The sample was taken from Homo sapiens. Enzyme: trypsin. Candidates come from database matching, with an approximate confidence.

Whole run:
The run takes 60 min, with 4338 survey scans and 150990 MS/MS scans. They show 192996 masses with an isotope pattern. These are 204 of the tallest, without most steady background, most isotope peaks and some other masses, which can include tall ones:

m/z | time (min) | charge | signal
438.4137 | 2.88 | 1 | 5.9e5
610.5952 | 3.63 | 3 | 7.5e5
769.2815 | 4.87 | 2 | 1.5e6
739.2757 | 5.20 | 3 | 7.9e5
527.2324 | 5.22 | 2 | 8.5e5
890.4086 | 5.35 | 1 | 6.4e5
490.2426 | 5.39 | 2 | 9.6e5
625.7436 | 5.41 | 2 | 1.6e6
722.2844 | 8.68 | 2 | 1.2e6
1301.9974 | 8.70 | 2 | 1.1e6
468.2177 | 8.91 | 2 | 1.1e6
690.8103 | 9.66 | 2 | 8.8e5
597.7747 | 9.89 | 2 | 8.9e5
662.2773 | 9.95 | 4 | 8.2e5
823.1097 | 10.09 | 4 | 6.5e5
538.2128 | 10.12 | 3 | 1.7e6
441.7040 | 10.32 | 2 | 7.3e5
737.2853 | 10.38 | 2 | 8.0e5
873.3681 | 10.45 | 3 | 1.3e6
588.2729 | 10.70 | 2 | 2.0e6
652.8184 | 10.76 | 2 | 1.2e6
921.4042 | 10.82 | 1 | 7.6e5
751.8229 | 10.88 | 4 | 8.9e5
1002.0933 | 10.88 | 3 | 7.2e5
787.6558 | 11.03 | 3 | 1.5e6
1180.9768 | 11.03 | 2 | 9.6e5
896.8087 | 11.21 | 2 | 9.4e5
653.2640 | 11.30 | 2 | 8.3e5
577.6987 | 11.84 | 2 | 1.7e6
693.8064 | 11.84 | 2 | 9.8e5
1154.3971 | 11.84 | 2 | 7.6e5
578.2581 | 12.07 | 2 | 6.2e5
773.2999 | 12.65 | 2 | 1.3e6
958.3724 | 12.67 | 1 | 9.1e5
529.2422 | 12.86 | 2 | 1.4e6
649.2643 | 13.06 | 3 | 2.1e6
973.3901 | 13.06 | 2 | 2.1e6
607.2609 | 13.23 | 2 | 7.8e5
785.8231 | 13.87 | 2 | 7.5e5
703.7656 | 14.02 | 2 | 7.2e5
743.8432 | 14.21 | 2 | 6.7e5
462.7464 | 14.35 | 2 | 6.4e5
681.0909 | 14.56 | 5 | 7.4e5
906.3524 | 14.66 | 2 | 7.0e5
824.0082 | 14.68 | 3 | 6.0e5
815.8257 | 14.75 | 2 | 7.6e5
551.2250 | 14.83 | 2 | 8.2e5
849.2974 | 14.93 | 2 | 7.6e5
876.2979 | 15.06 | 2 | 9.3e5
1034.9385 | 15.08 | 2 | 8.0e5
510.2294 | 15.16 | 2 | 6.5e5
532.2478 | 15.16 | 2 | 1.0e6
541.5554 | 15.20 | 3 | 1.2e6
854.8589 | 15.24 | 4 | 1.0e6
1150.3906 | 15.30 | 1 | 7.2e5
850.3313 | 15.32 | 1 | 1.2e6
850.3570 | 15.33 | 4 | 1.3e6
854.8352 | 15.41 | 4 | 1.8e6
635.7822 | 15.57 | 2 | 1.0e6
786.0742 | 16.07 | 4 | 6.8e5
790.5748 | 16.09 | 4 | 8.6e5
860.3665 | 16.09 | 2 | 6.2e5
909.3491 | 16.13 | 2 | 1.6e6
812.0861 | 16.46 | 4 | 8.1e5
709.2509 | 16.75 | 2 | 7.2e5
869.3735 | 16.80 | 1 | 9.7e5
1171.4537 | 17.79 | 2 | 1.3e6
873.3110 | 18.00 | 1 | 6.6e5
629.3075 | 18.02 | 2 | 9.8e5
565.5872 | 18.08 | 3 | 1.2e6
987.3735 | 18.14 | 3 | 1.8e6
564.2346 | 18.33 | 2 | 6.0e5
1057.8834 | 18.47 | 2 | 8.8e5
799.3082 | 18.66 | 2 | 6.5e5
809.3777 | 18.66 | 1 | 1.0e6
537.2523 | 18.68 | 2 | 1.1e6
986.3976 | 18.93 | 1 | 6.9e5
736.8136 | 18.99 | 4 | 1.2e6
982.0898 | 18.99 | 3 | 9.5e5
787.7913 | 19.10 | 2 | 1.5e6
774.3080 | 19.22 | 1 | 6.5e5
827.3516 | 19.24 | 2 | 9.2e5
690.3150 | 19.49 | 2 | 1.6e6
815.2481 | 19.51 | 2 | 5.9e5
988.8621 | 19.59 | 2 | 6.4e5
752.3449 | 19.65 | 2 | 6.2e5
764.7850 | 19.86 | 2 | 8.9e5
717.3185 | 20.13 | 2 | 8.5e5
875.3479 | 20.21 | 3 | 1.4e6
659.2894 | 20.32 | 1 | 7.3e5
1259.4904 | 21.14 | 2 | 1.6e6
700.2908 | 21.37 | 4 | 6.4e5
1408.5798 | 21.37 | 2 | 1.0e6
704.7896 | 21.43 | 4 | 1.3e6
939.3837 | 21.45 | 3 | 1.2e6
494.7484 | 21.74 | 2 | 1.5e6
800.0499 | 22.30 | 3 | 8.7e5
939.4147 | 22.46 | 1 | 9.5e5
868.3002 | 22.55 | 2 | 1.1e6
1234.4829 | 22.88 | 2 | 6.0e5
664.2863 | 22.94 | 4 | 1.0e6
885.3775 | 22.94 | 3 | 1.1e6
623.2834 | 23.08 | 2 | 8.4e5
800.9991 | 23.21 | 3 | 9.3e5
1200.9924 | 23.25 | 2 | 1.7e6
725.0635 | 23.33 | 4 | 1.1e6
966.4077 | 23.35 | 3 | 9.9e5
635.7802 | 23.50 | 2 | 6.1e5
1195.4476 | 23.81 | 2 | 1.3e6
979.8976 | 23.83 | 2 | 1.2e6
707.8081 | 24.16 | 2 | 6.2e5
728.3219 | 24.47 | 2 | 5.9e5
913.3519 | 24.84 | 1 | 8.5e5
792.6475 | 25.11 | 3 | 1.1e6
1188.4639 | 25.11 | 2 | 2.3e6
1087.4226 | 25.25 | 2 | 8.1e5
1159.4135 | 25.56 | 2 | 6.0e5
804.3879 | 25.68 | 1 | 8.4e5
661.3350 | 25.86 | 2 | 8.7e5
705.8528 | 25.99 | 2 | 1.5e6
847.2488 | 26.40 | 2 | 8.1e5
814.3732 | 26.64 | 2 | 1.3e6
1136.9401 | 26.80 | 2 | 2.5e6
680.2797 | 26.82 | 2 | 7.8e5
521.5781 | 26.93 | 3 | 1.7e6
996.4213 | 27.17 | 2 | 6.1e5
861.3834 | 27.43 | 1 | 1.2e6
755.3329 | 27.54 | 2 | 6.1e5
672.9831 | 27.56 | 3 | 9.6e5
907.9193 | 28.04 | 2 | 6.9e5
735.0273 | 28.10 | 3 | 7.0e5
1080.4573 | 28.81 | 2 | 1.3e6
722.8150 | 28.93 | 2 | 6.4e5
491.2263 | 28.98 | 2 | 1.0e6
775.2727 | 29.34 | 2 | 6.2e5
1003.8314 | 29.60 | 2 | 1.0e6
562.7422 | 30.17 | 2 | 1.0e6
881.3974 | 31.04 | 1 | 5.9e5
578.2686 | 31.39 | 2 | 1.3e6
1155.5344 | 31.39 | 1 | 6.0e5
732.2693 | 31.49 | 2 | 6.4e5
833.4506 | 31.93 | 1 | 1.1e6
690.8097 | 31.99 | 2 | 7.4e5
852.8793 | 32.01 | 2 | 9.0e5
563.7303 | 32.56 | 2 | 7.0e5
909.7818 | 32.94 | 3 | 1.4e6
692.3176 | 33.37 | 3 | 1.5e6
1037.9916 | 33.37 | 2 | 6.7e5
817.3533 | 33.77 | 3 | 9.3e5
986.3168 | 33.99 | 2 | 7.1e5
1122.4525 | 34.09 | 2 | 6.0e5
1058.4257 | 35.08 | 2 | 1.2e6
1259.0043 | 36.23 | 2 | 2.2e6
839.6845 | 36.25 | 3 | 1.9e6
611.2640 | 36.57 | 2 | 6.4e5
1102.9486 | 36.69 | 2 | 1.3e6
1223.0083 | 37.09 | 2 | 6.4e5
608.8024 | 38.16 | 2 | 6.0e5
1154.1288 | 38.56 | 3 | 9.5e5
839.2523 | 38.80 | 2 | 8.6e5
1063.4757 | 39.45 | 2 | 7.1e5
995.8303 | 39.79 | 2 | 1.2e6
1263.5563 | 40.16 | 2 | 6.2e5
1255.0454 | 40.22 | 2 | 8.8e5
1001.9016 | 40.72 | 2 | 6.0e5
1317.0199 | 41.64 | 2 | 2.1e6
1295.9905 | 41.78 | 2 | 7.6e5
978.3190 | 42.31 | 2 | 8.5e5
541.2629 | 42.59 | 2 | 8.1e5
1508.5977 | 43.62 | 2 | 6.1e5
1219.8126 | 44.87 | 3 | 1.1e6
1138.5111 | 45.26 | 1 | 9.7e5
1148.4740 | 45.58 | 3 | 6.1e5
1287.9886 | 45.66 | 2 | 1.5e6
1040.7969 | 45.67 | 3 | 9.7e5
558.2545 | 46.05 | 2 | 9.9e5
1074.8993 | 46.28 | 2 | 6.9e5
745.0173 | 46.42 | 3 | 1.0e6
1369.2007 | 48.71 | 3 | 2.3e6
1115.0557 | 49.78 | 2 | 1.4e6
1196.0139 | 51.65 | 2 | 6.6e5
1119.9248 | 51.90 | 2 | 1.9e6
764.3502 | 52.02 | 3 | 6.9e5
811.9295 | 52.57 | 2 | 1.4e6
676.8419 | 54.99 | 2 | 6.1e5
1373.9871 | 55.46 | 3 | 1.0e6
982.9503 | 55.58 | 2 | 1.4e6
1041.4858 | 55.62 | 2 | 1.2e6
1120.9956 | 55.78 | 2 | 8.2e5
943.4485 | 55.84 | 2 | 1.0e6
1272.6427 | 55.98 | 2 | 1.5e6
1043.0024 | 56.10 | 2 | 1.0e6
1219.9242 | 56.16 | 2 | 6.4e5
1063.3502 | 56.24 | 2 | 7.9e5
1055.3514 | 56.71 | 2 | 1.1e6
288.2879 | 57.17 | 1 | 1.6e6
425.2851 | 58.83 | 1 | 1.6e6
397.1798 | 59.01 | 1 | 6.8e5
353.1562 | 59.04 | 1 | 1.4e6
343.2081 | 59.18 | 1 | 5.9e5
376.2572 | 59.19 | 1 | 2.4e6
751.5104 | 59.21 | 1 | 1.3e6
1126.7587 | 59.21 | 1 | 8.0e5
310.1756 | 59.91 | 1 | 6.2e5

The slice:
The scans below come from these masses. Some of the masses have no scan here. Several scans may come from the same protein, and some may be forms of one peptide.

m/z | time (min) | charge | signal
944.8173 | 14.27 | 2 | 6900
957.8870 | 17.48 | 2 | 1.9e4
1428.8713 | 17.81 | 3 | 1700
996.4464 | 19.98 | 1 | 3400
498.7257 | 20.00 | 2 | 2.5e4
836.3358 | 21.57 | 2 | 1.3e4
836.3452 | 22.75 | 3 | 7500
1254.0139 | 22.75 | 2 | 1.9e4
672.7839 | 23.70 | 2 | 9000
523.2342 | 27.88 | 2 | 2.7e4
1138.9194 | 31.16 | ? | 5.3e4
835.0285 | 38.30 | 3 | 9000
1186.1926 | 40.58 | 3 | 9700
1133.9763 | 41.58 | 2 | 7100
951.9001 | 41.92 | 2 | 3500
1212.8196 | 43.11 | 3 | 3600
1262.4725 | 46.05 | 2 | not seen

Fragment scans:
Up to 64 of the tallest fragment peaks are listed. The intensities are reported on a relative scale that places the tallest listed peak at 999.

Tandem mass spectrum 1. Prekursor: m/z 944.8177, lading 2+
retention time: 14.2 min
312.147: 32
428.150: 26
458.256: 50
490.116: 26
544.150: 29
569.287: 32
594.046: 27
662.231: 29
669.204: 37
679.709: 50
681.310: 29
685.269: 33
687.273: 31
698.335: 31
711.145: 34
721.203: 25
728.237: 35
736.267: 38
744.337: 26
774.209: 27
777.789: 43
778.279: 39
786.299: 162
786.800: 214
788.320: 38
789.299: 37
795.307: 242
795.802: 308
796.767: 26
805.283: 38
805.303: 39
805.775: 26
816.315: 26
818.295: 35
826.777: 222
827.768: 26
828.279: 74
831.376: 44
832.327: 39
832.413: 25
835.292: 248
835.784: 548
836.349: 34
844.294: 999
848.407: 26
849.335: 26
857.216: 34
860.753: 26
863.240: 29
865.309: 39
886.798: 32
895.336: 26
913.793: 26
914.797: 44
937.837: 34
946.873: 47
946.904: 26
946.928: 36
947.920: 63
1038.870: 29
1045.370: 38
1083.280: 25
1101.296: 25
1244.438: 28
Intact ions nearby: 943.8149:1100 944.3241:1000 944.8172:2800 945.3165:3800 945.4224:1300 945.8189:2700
Best hit: no peptide assigned

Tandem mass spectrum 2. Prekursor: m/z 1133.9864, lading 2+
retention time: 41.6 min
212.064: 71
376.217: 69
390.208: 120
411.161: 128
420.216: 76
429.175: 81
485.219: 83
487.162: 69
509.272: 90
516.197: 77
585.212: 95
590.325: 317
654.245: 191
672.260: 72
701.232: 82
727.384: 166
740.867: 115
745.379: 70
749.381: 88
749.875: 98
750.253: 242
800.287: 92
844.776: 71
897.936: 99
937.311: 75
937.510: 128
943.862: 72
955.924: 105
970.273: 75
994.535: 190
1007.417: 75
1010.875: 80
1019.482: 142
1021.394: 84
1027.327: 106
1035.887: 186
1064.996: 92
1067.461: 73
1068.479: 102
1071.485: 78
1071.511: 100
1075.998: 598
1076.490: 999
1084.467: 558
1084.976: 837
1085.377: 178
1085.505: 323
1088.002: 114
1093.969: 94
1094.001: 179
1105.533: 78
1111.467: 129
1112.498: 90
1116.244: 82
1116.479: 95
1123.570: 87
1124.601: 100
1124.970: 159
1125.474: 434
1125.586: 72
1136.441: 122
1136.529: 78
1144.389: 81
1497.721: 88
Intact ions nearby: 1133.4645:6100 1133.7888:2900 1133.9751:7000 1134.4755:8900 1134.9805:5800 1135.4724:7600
Best hit: N[Deamidated]GGQAS[Phospho]SSPNYEGPLHSLQSR - 90%
Identified fragments: y20^2 at 1076.490, prec-NH3^2 at 1125.474, y5 at 590.325, y9 at 994.535, y6 at 727.384, prec-H2O^2 at 1124.970, b5-H2O at 411.161, y8 at 937.510, y3 at 390.208, y13-NH3^2 at 740.867, y13^2 at 749.381, y13 at 1497.721, y10 at 1123.570, b5 at 429.175, b11 at 1144.389, y20-H2O^2 at 1067.461, b8-H3PO4 at 672.260, b3-H2O at 212.064

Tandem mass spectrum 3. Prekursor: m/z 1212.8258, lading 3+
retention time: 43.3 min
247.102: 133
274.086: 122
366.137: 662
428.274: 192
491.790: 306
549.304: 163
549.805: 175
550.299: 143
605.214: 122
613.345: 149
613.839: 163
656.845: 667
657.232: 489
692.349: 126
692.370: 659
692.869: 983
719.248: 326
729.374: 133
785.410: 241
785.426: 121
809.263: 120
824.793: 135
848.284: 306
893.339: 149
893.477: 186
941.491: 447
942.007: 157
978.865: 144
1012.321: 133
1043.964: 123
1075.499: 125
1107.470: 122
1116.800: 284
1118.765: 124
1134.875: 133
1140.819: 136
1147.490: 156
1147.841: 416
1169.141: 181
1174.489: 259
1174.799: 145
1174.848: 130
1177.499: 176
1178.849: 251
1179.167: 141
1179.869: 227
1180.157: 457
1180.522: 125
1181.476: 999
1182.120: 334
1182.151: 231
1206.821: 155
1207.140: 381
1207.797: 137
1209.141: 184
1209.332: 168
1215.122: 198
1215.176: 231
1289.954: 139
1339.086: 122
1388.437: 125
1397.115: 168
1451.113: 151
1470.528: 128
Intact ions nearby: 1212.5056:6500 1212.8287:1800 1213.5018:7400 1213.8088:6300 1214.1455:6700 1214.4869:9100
Best hit: DSSGQEDETQS[Phospho]S[Phospho]NDDPSQSVASQDAQEIIRPR - 30%; or DSSGQEDET[Phospho]QS[Phospho]SNDDPSQSVASQDAQEIIRPR - 15%; or DSSGQEDET[Phospho]QSS[Phospho]NDDPSQSVASQDAQEIIRPR - 15%; or DS[Phospho]SGQEDETQS[Phospho]SNDDPSQSVASQDAQEIIRPR - 5%
Identified fragments (top candidate): y12^2 iso1 at 692.869, y11^2 at 656.845, y12^2 at 692.370, prec-H3PO4^3 at 1180.157, y17^2 at 941.491, prec-NH3^3 at 1207.140, b7 at 719.248, b8 at 848.284, y8^2 at 491.790, y3 at 428.274, y9^2 iso1 at 549.805, y9^2 at 549.304, prec-H2O^3 at 1206.821, y25-NH3^2 at 1451.113, y10^2 at 613.345, y14^2 at 785.426

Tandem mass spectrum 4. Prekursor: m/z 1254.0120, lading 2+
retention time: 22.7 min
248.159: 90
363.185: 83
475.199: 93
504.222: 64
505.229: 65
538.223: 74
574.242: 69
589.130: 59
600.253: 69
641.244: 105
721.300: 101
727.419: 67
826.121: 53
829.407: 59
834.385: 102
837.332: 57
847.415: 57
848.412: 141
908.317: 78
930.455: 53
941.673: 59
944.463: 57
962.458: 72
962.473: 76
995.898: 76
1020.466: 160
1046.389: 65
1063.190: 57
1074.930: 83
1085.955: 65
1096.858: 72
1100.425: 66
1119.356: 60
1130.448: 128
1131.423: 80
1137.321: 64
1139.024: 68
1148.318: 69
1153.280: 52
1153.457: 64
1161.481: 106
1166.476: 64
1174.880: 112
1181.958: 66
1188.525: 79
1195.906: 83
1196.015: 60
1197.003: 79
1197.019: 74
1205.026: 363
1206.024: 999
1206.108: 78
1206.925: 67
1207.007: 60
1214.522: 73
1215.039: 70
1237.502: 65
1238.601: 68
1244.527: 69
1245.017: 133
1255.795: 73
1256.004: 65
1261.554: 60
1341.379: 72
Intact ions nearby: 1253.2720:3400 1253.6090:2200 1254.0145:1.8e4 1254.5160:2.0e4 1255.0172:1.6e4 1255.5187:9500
Best hit: SVSSGSSEIKS[Phospho]DDEGDENLQDTK - 90%
Identified fragments: prec-H3PO4^2 at 1205.026, prec-H2O^2 at 1245.017, b21^2 at 1130.448, b9 at 834.385, b8 at 721.300, y2 at 248.159, y3 at 363.185, b10 at 962.473, y8 at 962.458, b12 at 1244.527, b7-H2O at 574.242, b6 at 505.229, b13-H3PO4 at 1261.554, y7-H2O at 829.407, y14^2 at 837.332, y7 at 847.415, b10-H2O at 944.463

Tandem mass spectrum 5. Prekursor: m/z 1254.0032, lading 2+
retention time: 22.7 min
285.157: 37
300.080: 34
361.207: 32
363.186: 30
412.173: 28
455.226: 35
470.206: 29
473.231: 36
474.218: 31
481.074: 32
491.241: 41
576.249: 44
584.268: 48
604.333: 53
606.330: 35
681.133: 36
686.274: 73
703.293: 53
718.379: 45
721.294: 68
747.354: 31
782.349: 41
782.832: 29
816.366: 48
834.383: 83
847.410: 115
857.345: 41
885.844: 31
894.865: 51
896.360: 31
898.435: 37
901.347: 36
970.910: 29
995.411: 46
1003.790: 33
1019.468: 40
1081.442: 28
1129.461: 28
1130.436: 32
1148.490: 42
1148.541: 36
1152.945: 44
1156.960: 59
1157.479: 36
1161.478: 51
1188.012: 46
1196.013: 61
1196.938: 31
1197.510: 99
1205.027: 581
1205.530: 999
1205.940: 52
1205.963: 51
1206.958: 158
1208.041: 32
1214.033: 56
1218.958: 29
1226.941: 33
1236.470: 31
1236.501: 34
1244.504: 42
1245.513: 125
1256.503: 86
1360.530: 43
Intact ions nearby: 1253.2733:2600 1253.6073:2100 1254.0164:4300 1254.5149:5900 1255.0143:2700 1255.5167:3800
Same precursor as scan 4 and at about the same time. Shared peaks include scan 4's b8, b9, b12, b21^2, y3 and y7.
Best hit: SVSSGSSEIKS[Phospho]DDEGDENLQDTK - 85%; or S[Phospho]VSSGSSEIKSDDEGDENLQDTK - 10%
Identified fragments (top candidate): prec-H3PO4^2 iso1 at 1205.530, prec-H3PO4^2 at 1205.027, prec-NH3^2 at 1245.513, y7 at 847.410, b9 at 834.383, b8 at 721.294, b8-H2O at 703.293, y5 at 604.333, b9-H2O at 816.366, y6 at 718.379, y12-H2O at 1360.530, y10 at 1148.490, b12 at 1244.504, y4 at 491.241, y9 at 1019.468, y4-H2O at 473.231, b21^2 at 1130.436, y4-NH3 at 474.218, y3 at 363.186, b21-H3PO4^2 at 1081.442, b11 at 1129.461

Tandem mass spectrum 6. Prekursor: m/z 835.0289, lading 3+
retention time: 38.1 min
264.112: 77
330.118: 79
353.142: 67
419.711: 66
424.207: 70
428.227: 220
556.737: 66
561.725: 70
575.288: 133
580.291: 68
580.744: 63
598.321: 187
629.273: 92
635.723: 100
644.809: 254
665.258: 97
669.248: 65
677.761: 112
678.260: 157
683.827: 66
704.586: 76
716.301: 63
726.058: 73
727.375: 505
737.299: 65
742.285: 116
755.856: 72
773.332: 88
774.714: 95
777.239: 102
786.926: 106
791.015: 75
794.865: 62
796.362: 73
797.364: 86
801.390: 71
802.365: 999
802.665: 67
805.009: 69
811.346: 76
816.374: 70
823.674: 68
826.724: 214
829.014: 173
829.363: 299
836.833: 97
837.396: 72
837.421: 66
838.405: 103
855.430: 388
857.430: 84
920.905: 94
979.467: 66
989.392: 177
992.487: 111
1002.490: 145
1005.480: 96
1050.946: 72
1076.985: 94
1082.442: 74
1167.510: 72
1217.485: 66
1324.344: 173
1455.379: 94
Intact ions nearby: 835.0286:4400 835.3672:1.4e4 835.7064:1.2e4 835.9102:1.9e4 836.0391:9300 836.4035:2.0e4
Best hit: VNSN[Deamidated]GKESPGS[Phospho]SEFFQEAVSHGK - 40%; or VNSNGKESPGS[Phospho]SEFFQEAVSHGK picked at isotope +1 - 15%; or VNSNGKESPGSS[Phospho]EFFQEAVSHGK picked at isotope +1 - 15%; or VN[Deamidated]SNGKESPGS[Phospho]SEFFQEAVSHGK - 15%
Identified fragments (top candidate): prec-H3PO4^3 at 802.365, y7 at 727.375, y8 at 855.430, prec-NH3^3 at 829.363, y4 at 428.227, y6 at 598.321, prec-H2O^3 at 829.014, b13^2 iso1 at 678.260, y9 at 1002.490, y10^2 at 575.288, b14-H2O^2 at 742.285, b13^2 at 677.761, y8-NH3 at 838.405, y8-NH3^2 at 419.711, y8-H2O at 837.421, b13-NH3^2 at 669.248, y15-H3PO4^2 at 794.865

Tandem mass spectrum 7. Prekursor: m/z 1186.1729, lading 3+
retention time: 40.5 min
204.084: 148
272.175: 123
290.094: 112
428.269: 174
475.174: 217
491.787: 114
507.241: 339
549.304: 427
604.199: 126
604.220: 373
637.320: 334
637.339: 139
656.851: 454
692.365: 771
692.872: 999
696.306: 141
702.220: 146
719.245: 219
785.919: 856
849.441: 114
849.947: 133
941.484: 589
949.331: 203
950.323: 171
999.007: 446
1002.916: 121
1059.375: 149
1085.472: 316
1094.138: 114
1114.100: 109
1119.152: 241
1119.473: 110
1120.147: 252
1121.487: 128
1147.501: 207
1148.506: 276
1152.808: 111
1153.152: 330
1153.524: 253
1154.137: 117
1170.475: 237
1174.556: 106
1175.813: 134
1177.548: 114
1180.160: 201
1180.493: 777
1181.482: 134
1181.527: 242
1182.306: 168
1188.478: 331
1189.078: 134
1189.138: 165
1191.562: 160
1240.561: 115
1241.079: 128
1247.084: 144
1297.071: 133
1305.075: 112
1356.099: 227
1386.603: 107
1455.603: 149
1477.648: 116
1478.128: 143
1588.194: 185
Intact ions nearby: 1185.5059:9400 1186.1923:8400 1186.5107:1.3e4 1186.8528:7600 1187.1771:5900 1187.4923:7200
Best hit: DSSGQEDETQSS[Phospho]NDDPSQSVASQDAQEIIRPR - 50%; or DSSGQEDETQS[Phospho]SNDDPSQSVASQDAQEIIRPR - 40%
Identified fragments (top candidate): y12^2 iso1 at 692.872, prec-NH3^3 at 1180.493, y12^2 at 692.365, y17^2 at 941.484, y11^2 at 656.851, y18^2 at 999.007, y9^2 at 549.304, b6 at 604.220, prec-H3PO4^3 at 1153.524, b7 at 719.245, b5 at 475.174, b9 at 949.331, prec-H2O^3 at 1180.160, y3 at 428.269, y22-H3PO4^2 at 1191.562, b10-H2O at 1059.375, b7-NH3 at 702.220, y15^2 iso1 at 849.947, y2 at 272.175, y22^2 at 1240.561, y15^2 at 849.441, y8^2 at 491.787, b3 at 290.094

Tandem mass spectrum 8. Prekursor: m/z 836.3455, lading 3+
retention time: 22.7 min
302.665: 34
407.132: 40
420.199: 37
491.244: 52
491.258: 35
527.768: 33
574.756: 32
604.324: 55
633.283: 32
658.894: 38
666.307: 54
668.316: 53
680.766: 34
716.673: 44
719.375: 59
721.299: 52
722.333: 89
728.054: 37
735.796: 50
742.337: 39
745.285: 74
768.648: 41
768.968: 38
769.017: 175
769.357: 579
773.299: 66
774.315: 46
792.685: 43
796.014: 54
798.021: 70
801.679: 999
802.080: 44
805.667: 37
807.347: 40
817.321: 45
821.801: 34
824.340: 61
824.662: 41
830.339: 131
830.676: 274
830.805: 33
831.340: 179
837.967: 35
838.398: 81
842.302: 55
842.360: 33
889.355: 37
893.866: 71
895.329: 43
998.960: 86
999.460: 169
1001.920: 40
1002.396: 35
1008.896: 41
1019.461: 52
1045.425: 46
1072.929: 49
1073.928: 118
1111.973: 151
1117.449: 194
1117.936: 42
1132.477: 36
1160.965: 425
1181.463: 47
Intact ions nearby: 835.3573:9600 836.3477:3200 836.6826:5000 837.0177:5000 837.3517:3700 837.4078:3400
Same neutral mass as scan 5, in a different charge state and at about the same time. The peaks in common include scan 5's b8, y4, y5 and y9.
Best hit: SVSSGSSEIKS[Phospho]DDEGDENLQDTK - 95%
Identified fragments: y21^2 at 1160.965, prec-NH3^3 at 830.676, y20^2 at 1117.449, y21-H3PO4^2 at 1111.973, prec-H2O^3 at 830.339, y19^2 at 1073.928, y15^2 at 893.866, b15^2 at 773.299, y5 at 604.324, y4 at 491.244, y9 at 1019.461, b8 at 721.299, b20^2 at 1072.929, y21^3 at 774.315, y18^2 at 1045.425, b17^2 at 895.329, b19^2 at 1008.896, y17^2 at 1001.920, y12-H2O^2 at 680.766, b16-H2O^2 at 821.801, y5^2 at 302.665, b16^2 at 830.805, y10^2 at 574.756

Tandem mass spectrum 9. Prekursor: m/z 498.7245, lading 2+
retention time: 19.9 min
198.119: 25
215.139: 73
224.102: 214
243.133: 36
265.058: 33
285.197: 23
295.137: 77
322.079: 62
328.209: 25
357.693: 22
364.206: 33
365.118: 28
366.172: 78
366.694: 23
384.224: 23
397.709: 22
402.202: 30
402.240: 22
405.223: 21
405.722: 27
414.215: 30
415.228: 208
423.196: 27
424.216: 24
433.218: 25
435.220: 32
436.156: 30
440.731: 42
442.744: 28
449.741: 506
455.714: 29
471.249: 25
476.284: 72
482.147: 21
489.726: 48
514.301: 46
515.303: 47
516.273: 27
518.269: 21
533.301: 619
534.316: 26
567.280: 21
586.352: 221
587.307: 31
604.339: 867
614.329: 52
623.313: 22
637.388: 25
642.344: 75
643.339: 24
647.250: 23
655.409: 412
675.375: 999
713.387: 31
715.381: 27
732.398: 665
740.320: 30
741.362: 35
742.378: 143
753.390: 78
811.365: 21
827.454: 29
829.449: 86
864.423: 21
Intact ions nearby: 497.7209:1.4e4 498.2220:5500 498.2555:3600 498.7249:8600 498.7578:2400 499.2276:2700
Best hit: S[Phospho]PGAAGLTSR - 99%
Identified fragments: y7 at 675.375, y6 at 604.339, y8 at 732.398, y5 at 533.301, prec-H3PO4^2 at 449.741, b3-H3PO4 at 224.102, y9^2 at 415.228, y9 at 829.449, b5-H3PO4 at 366.172, b4-H3PO4 at 295.137, internal LT at 215.139, y4 at 476.284, b3 at 322.079, prec-H2O^2 at 489.726, b2 at 265.058, y6-NH3 at 587.307, y5-NH3 at 516.273, b6-H3PO4 at 423.196, y8-H2O^2 at 357.693

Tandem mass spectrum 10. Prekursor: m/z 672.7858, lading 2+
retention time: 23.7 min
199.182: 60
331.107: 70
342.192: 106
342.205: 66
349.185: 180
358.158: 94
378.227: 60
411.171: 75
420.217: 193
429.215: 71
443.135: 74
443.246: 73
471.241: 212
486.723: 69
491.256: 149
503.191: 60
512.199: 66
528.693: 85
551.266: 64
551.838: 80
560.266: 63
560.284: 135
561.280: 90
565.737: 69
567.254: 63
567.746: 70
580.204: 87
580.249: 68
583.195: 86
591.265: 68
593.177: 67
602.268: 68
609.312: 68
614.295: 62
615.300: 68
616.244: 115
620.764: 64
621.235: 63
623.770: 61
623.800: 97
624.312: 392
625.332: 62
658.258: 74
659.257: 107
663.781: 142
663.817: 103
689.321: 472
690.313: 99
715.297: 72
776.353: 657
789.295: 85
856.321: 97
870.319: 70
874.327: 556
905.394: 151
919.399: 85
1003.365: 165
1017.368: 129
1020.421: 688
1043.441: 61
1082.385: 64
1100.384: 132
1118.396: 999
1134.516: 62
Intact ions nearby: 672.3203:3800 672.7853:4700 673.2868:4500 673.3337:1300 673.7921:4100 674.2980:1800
Best hit: LLDESES[Phospho]AASSR - 99%
Identified fragments: y10 at 1118.396, y10-H3PO4 at 1020.421, y8-H3PO4 at 776.353, y8 at 874.327, y7-H3PO4 at 689.321, b4 at 471.241, y4 at 420.217, y3 at 349.185, y9 at 1003.365, y9-H3PO4 at 905.394, y5 at 491.256, prec-H2O^2 at 663.781, y6-H3PO4 at 560.284, y10-H2O at 1100.384, y11^2 at 616.244, prec-H3PO4^2 at 623.800, y8-H2O at 856.321, internal LDE at 358.158, y6 at 658.258, a4 at 443.246, b3 at 342.205, y11-H3PO4^2 at 567.254, a2 at 199.182

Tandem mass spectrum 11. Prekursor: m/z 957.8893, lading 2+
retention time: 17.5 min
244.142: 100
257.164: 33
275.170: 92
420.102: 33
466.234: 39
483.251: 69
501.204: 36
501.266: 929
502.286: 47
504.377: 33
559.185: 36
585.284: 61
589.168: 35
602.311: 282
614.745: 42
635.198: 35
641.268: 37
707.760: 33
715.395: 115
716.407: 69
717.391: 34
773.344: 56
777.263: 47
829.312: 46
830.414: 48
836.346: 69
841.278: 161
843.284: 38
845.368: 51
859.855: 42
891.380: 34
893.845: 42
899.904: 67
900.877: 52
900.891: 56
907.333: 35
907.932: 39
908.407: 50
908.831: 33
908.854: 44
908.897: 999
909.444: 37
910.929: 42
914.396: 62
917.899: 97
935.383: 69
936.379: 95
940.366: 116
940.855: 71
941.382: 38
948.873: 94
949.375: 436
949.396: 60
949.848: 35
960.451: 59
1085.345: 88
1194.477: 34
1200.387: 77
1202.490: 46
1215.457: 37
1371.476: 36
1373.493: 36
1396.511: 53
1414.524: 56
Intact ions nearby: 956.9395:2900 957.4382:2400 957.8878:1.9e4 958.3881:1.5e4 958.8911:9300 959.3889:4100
Best hit: SRS[Phospho]SNNDDEDLTPEQK - 40%; or SRSS[Phospho]NNDDEDLTPEQK - 35%; or S[Phospho]RSSNNDDEDLTPEQK - 15%
Identified fragments (top candidate): prec-H3PO4^2 at 908.897, y4 at 501.266, prec-NH3^2 at 949.375, y5 at 602.311, b7 at 841.278, y6 at 715.395, b2 at 244.142, prec-H2O^2 at 948.873, y2 at 275.170, b9 at 1085.345, b10 at 1200.387, y4-H2O at 483.251, y5-NH3 at 585.284, b12 at 1414.524, b12-H2O at 1396.511, y7 at 830.414, b11-H3PO4 at 1215.457, b12^2 at 707.760

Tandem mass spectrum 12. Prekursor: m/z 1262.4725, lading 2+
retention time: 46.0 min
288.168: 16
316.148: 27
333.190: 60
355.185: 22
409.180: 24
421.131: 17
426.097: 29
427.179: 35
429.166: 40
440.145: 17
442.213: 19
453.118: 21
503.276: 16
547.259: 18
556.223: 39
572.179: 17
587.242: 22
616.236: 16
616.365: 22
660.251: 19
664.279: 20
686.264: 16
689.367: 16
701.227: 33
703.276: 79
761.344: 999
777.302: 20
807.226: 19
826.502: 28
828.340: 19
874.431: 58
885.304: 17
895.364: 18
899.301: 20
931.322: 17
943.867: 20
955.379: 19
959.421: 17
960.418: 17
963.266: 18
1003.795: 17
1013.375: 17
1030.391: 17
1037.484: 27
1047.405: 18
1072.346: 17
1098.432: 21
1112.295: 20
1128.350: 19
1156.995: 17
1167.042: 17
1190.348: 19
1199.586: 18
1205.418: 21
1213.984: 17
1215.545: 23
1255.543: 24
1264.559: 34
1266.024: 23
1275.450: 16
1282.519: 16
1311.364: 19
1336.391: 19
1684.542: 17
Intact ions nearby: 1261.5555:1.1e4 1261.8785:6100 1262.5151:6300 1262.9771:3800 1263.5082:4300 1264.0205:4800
Best hit: SEVEEES[Phospho]EEDEDYIPSEDWK - 90%
Identified fragments: y6 at 761.344, b6 at 703.276, y2 at 333.190, y7 at 874.431, b5-H2O at 556.223, b4-H2O at 427.179, b3 at 316.148, y8 at 1037.484, y5 at 664.279, b9 at 1128.350, b9-H3PO4 at 1030.391

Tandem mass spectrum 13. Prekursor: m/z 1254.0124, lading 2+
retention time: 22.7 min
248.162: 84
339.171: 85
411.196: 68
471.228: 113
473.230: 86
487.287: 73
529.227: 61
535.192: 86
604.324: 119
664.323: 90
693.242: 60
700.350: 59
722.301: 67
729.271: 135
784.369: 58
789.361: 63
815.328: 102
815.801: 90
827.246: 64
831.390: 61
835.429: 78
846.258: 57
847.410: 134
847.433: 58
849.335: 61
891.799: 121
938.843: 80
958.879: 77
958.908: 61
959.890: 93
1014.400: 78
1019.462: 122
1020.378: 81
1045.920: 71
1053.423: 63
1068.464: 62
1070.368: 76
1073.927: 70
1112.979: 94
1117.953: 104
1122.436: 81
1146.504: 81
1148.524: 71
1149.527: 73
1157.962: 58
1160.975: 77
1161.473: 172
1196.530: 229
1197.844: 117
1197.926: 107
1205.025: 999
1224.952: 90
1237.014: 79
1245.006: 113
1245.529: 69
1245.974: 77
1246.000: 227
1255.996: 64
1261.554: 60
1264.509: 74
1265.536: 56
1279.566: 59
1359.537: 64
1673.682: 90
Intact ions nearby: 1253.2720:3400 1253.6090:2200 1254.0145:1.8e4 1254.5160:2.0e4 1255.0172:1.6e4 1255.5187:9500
Same neutral mass as scan 8, at another charge and at about the same time. Recurring here: scan 8's y5, y9, y19^2 and y21^2.
Best hit: SVSSGSSEIKS[Phospho]DDEGDENLQDTK - 65%; or SVSSGSS[Phospho]EIKSDDEGDENLQDTK - 5%; or SVSS[Phospho]GSSEIKSDDEGDENLQDTK - 5%
Identified fragments (top candidate): prec-H3PO4^2 at 1205.025, y21^2 iso1 at 1161.473, y7 at 847.410, y9 at 1019.462, y5 at 604.324, prec-H2O^2 at 1245.006, y14 at 1673.682, y4-H2O at 473.230, y2 at 248.162, y21^2 at 1160.975, y10 iso1 at 1149.527, y10 at 1148.524, y19^2 at 1073.927, prec-NH3^2 at 1245.529, b13 at 1359.537, y20-H3PO4^2 at 1068.464, b13-H3PO4 at 1261.554, y6-H2O at 700.350

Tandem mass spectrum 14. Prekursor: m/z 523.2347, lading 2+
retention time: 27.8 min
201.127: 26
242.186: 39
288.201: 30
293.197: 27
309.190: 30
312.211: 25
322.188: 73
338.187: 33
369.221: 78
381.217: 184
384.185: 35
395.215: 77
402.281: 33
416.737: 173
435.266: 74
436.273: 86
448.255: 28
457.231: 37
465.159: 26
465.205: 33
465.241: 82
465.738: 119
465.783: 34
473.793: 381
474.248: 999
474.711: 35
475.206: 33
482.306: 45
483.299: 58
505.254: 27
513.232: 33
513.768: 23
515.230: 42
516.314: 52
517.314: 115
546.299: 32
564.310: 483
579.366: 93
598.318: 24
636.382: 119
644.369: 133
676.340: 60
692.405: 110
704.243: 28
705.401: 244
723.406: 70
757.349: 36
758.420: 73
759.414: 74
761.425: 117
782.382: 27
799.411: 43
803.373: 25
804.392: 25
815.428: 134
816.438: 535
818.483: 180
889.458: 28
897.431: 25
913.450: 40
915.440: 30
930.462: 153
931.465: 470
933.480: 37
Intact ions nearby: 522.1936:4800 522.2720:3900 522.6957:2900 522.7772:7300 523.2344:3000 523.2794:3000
Best hit: DAS[Phospho]KELFR - 99%
Identified fragments: prec-H3PO4^2 at 474.248, y4 at 564.310, y6-H3PO4^2 at 381.217, y7-H3PO4^2 at 416.737, y7 at 930.462, y6-H3PO4 at 761.425, y5 at 692.405, y3 at 435.266, y2 at 322.188, b4-H3PO4 at 384.185, y5-NH3^2 at 338.187, b5-H3PO4 at 513.232, y4-H2O at 546.299

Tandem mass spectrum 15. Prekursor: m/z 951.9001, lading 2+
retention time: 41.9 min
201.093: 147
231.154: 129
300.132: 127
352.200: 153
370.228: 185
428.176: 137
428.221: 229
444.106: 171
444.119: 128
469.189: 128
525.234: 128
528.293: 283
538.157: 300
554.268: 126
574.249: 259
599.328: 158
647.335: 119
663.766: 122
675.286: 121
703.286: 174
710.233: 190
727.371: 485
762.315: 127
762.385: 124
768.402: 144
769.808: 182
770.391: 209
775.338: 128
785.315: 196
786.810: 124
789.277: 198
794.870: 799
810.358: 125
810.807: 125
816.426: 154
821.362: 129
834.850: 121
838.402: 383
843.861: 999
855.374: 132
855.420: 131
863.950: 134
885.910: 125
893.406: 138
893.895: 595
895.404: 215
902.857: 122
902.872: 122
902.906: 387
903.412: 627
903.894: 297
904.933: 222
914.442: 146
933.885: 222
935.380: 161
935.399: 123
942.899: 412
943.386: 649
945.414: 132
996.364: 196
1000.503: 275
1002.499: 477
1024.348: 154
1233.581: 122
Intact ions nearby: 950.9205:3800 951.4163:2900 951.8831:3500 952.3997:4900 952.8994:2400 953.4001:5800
Best hit: ESPGSS[Phospho]EFFQEAVSHGK - 55%; or ESPGS[Phospho]SEFFQEAVSHGK - 35%
Identified fragments (top candidate): y15^2 at 843.861, y15-H3PO4^2 at 794.870, prec-NH3^2 at 943.386, prec-H3PO4^2 iso1 at 903.412, y7 at 727.371, y9 at 1002.499, prec-H2O^2 at 942.899, prec-H3PO4^2 at 902.906, y8-NH3 at 838.402, y4 at 428.221, y8 at 855.420, y14-NH3^2 at 786.810, y15-H2O^2 at 834.850

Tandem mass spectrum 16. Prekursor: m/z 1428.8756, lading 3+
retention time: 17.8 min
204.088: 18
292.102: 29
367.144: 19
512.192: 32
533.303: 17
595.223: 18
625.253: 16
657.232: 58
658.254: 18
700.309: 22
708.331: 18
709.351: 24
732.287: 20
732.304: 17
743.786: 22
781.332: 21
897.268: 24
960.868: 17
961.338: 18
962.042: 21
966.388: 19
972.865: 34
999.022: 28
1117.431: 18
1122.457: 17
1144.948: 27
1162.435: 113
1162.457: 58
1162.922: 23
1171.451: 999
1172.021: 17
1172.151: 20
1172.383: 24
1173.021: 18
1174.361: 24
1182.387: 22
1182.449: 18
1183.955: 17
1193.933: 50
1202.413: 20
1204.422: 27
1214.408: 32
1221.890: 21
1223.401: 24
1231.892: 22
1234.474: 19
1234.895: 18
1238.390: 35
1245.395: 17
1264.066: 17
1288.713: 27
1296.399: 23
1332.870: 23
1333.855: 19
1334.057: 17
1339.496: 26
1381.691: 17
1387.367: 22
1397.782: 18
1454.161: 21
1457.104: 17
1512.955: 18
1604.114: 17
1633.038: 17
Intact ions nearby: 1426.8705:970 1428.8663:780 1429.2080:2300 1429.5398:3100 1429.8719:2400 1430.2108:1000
Best hit: unknown

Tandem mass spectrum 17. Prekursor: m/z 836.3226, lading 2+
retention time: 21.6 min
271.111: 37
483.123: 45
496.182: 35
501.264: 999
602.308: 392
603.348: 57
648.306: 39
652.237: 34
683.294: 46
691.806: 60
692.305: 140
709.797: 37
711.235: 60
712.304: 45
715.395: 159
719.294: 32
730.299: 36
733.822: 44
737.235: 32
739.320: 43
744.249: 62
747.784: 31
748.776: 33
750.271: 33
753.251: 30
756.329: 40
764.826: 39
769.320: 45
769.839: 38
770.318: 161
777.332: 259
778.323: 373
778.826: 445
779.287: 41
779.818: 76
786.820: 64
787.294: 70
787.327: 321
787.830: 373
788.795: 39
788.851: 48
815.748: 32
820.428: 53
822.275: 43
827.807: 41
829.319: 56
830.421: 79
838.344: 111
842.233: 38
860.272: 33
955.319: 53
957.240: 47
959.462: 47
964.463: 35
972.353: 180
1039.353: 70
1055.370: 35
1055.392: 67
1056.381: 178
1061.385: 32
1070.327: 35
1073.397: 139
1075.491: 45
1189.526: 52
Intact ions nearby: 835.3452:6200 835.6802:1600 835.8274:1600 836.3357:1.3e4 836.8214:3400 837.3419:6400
Best hit: S[Phospho]SNNDDEDLTPEQK - 65%; or SS[Phospho]NNDDEDLTPEQK - 25%
Identified fragments (top candidate): y4 at 501.264, y5 at 602.308, prec-H3PO4^2 iso1 at 787.830, prec-H3PO4^2 at 787.327, b9-H3PO4 at 972.353, y6 at 715.395, b10-H3PO4 at 1073.397, y7 at 830.421, b7-H3PO4 at 744.249, y10 at 1189.526, b8 at 957.240, y8 at 959.462, b4 at 483.123, prec-NH3^2 at 827.807, b9 at 1070.327

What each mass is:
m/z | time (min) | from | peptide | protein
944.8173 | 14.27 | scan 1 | not assigned | -
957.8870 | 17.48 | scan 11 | SRS[Phospho]SNNDDEDLTPEQK (site uncertain) | TCF4 (or a close relative)
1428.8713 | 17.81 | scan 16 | not assigned | -
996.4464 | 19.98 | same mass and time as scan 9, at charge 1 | S[Phospho]PGAAGLTSR | HS1BP3
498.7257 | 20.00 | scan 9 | S[Phospho]PGAAGLTSR | HS1BP3
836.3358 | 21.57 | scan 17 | S[Phospho]SNNDDEDLTPEQK (site uncertain) | TCF4 (or a close relative)
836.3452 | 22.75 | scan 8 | SVSSGSSEIKS[Phospho]DDEGDENLQDTK | TCF4 (or a close relative)
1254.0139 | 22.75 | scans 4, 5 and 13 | SVSSGSSEIKS[Phospho]DDEGDENLQDTK | TCF4 (or a close relative)
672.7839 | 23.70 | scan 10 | LLDESES[Phospho]AASSR | MIER1
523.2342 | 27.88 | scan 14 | DAS[Phospho]KELFR | HS1BP3
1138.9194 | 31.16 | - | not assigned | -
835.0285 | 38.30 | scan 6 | VNSN[Deamidated]GKESPGS[Phospho]SEFFQEAVSHGK (modification uncertain) | MIER1
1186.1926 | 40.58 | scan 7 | DSSGQEDETQSS[Phospho]NDDPSQSVASQDAQEIIRPR (site uncertain) | MIER1
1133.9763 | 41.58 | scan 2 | N[Deamidated]GGQAS[Phospho]SSPNYEGPLHSLQSR | TCF4 (or a close relative)
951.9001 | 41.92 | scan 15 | ESPGSS[Phospho]EFFQEAVSHGK (site uncertain) | MIER1
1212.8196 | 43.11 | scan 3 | DSSGQEDETQS[Phospho]S[Phospho]NDDPSQSVASQDAQEIIRPR (only a guess) | MIER1, if the peptide is right
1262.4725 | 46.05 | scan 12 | SEVEEES[Phospho]EEDEDYIPSEDWK | MIER1

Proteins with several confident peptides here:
- Scans 2, 4, 5, 8, 11 and 17: 4 peptides of Isoform SEF2-1A of Transcription factor 4 (TCF4, P15884-2). These scans cover residues 205-225, 345-367 and 387-402 of its 511 residues. Each could also come from a close relative. Scan 13 may belong here too.
- Scans 6, 7, 10, 12 and 15: 5 peptides of Mesoderm induction early response protein 1 (MIER1, Q8N108). These scans cover residues 120-151, 160-179, 363-374 and 481-503 of its 512 residues. Scan 3 may belong here too.
- Scans 9 and 14: 2 peptides of HCLS1-binding protein 3 (HS1BP3, Q53T59). These scans cover residues 139-148 and 300-307 of its 392 residues.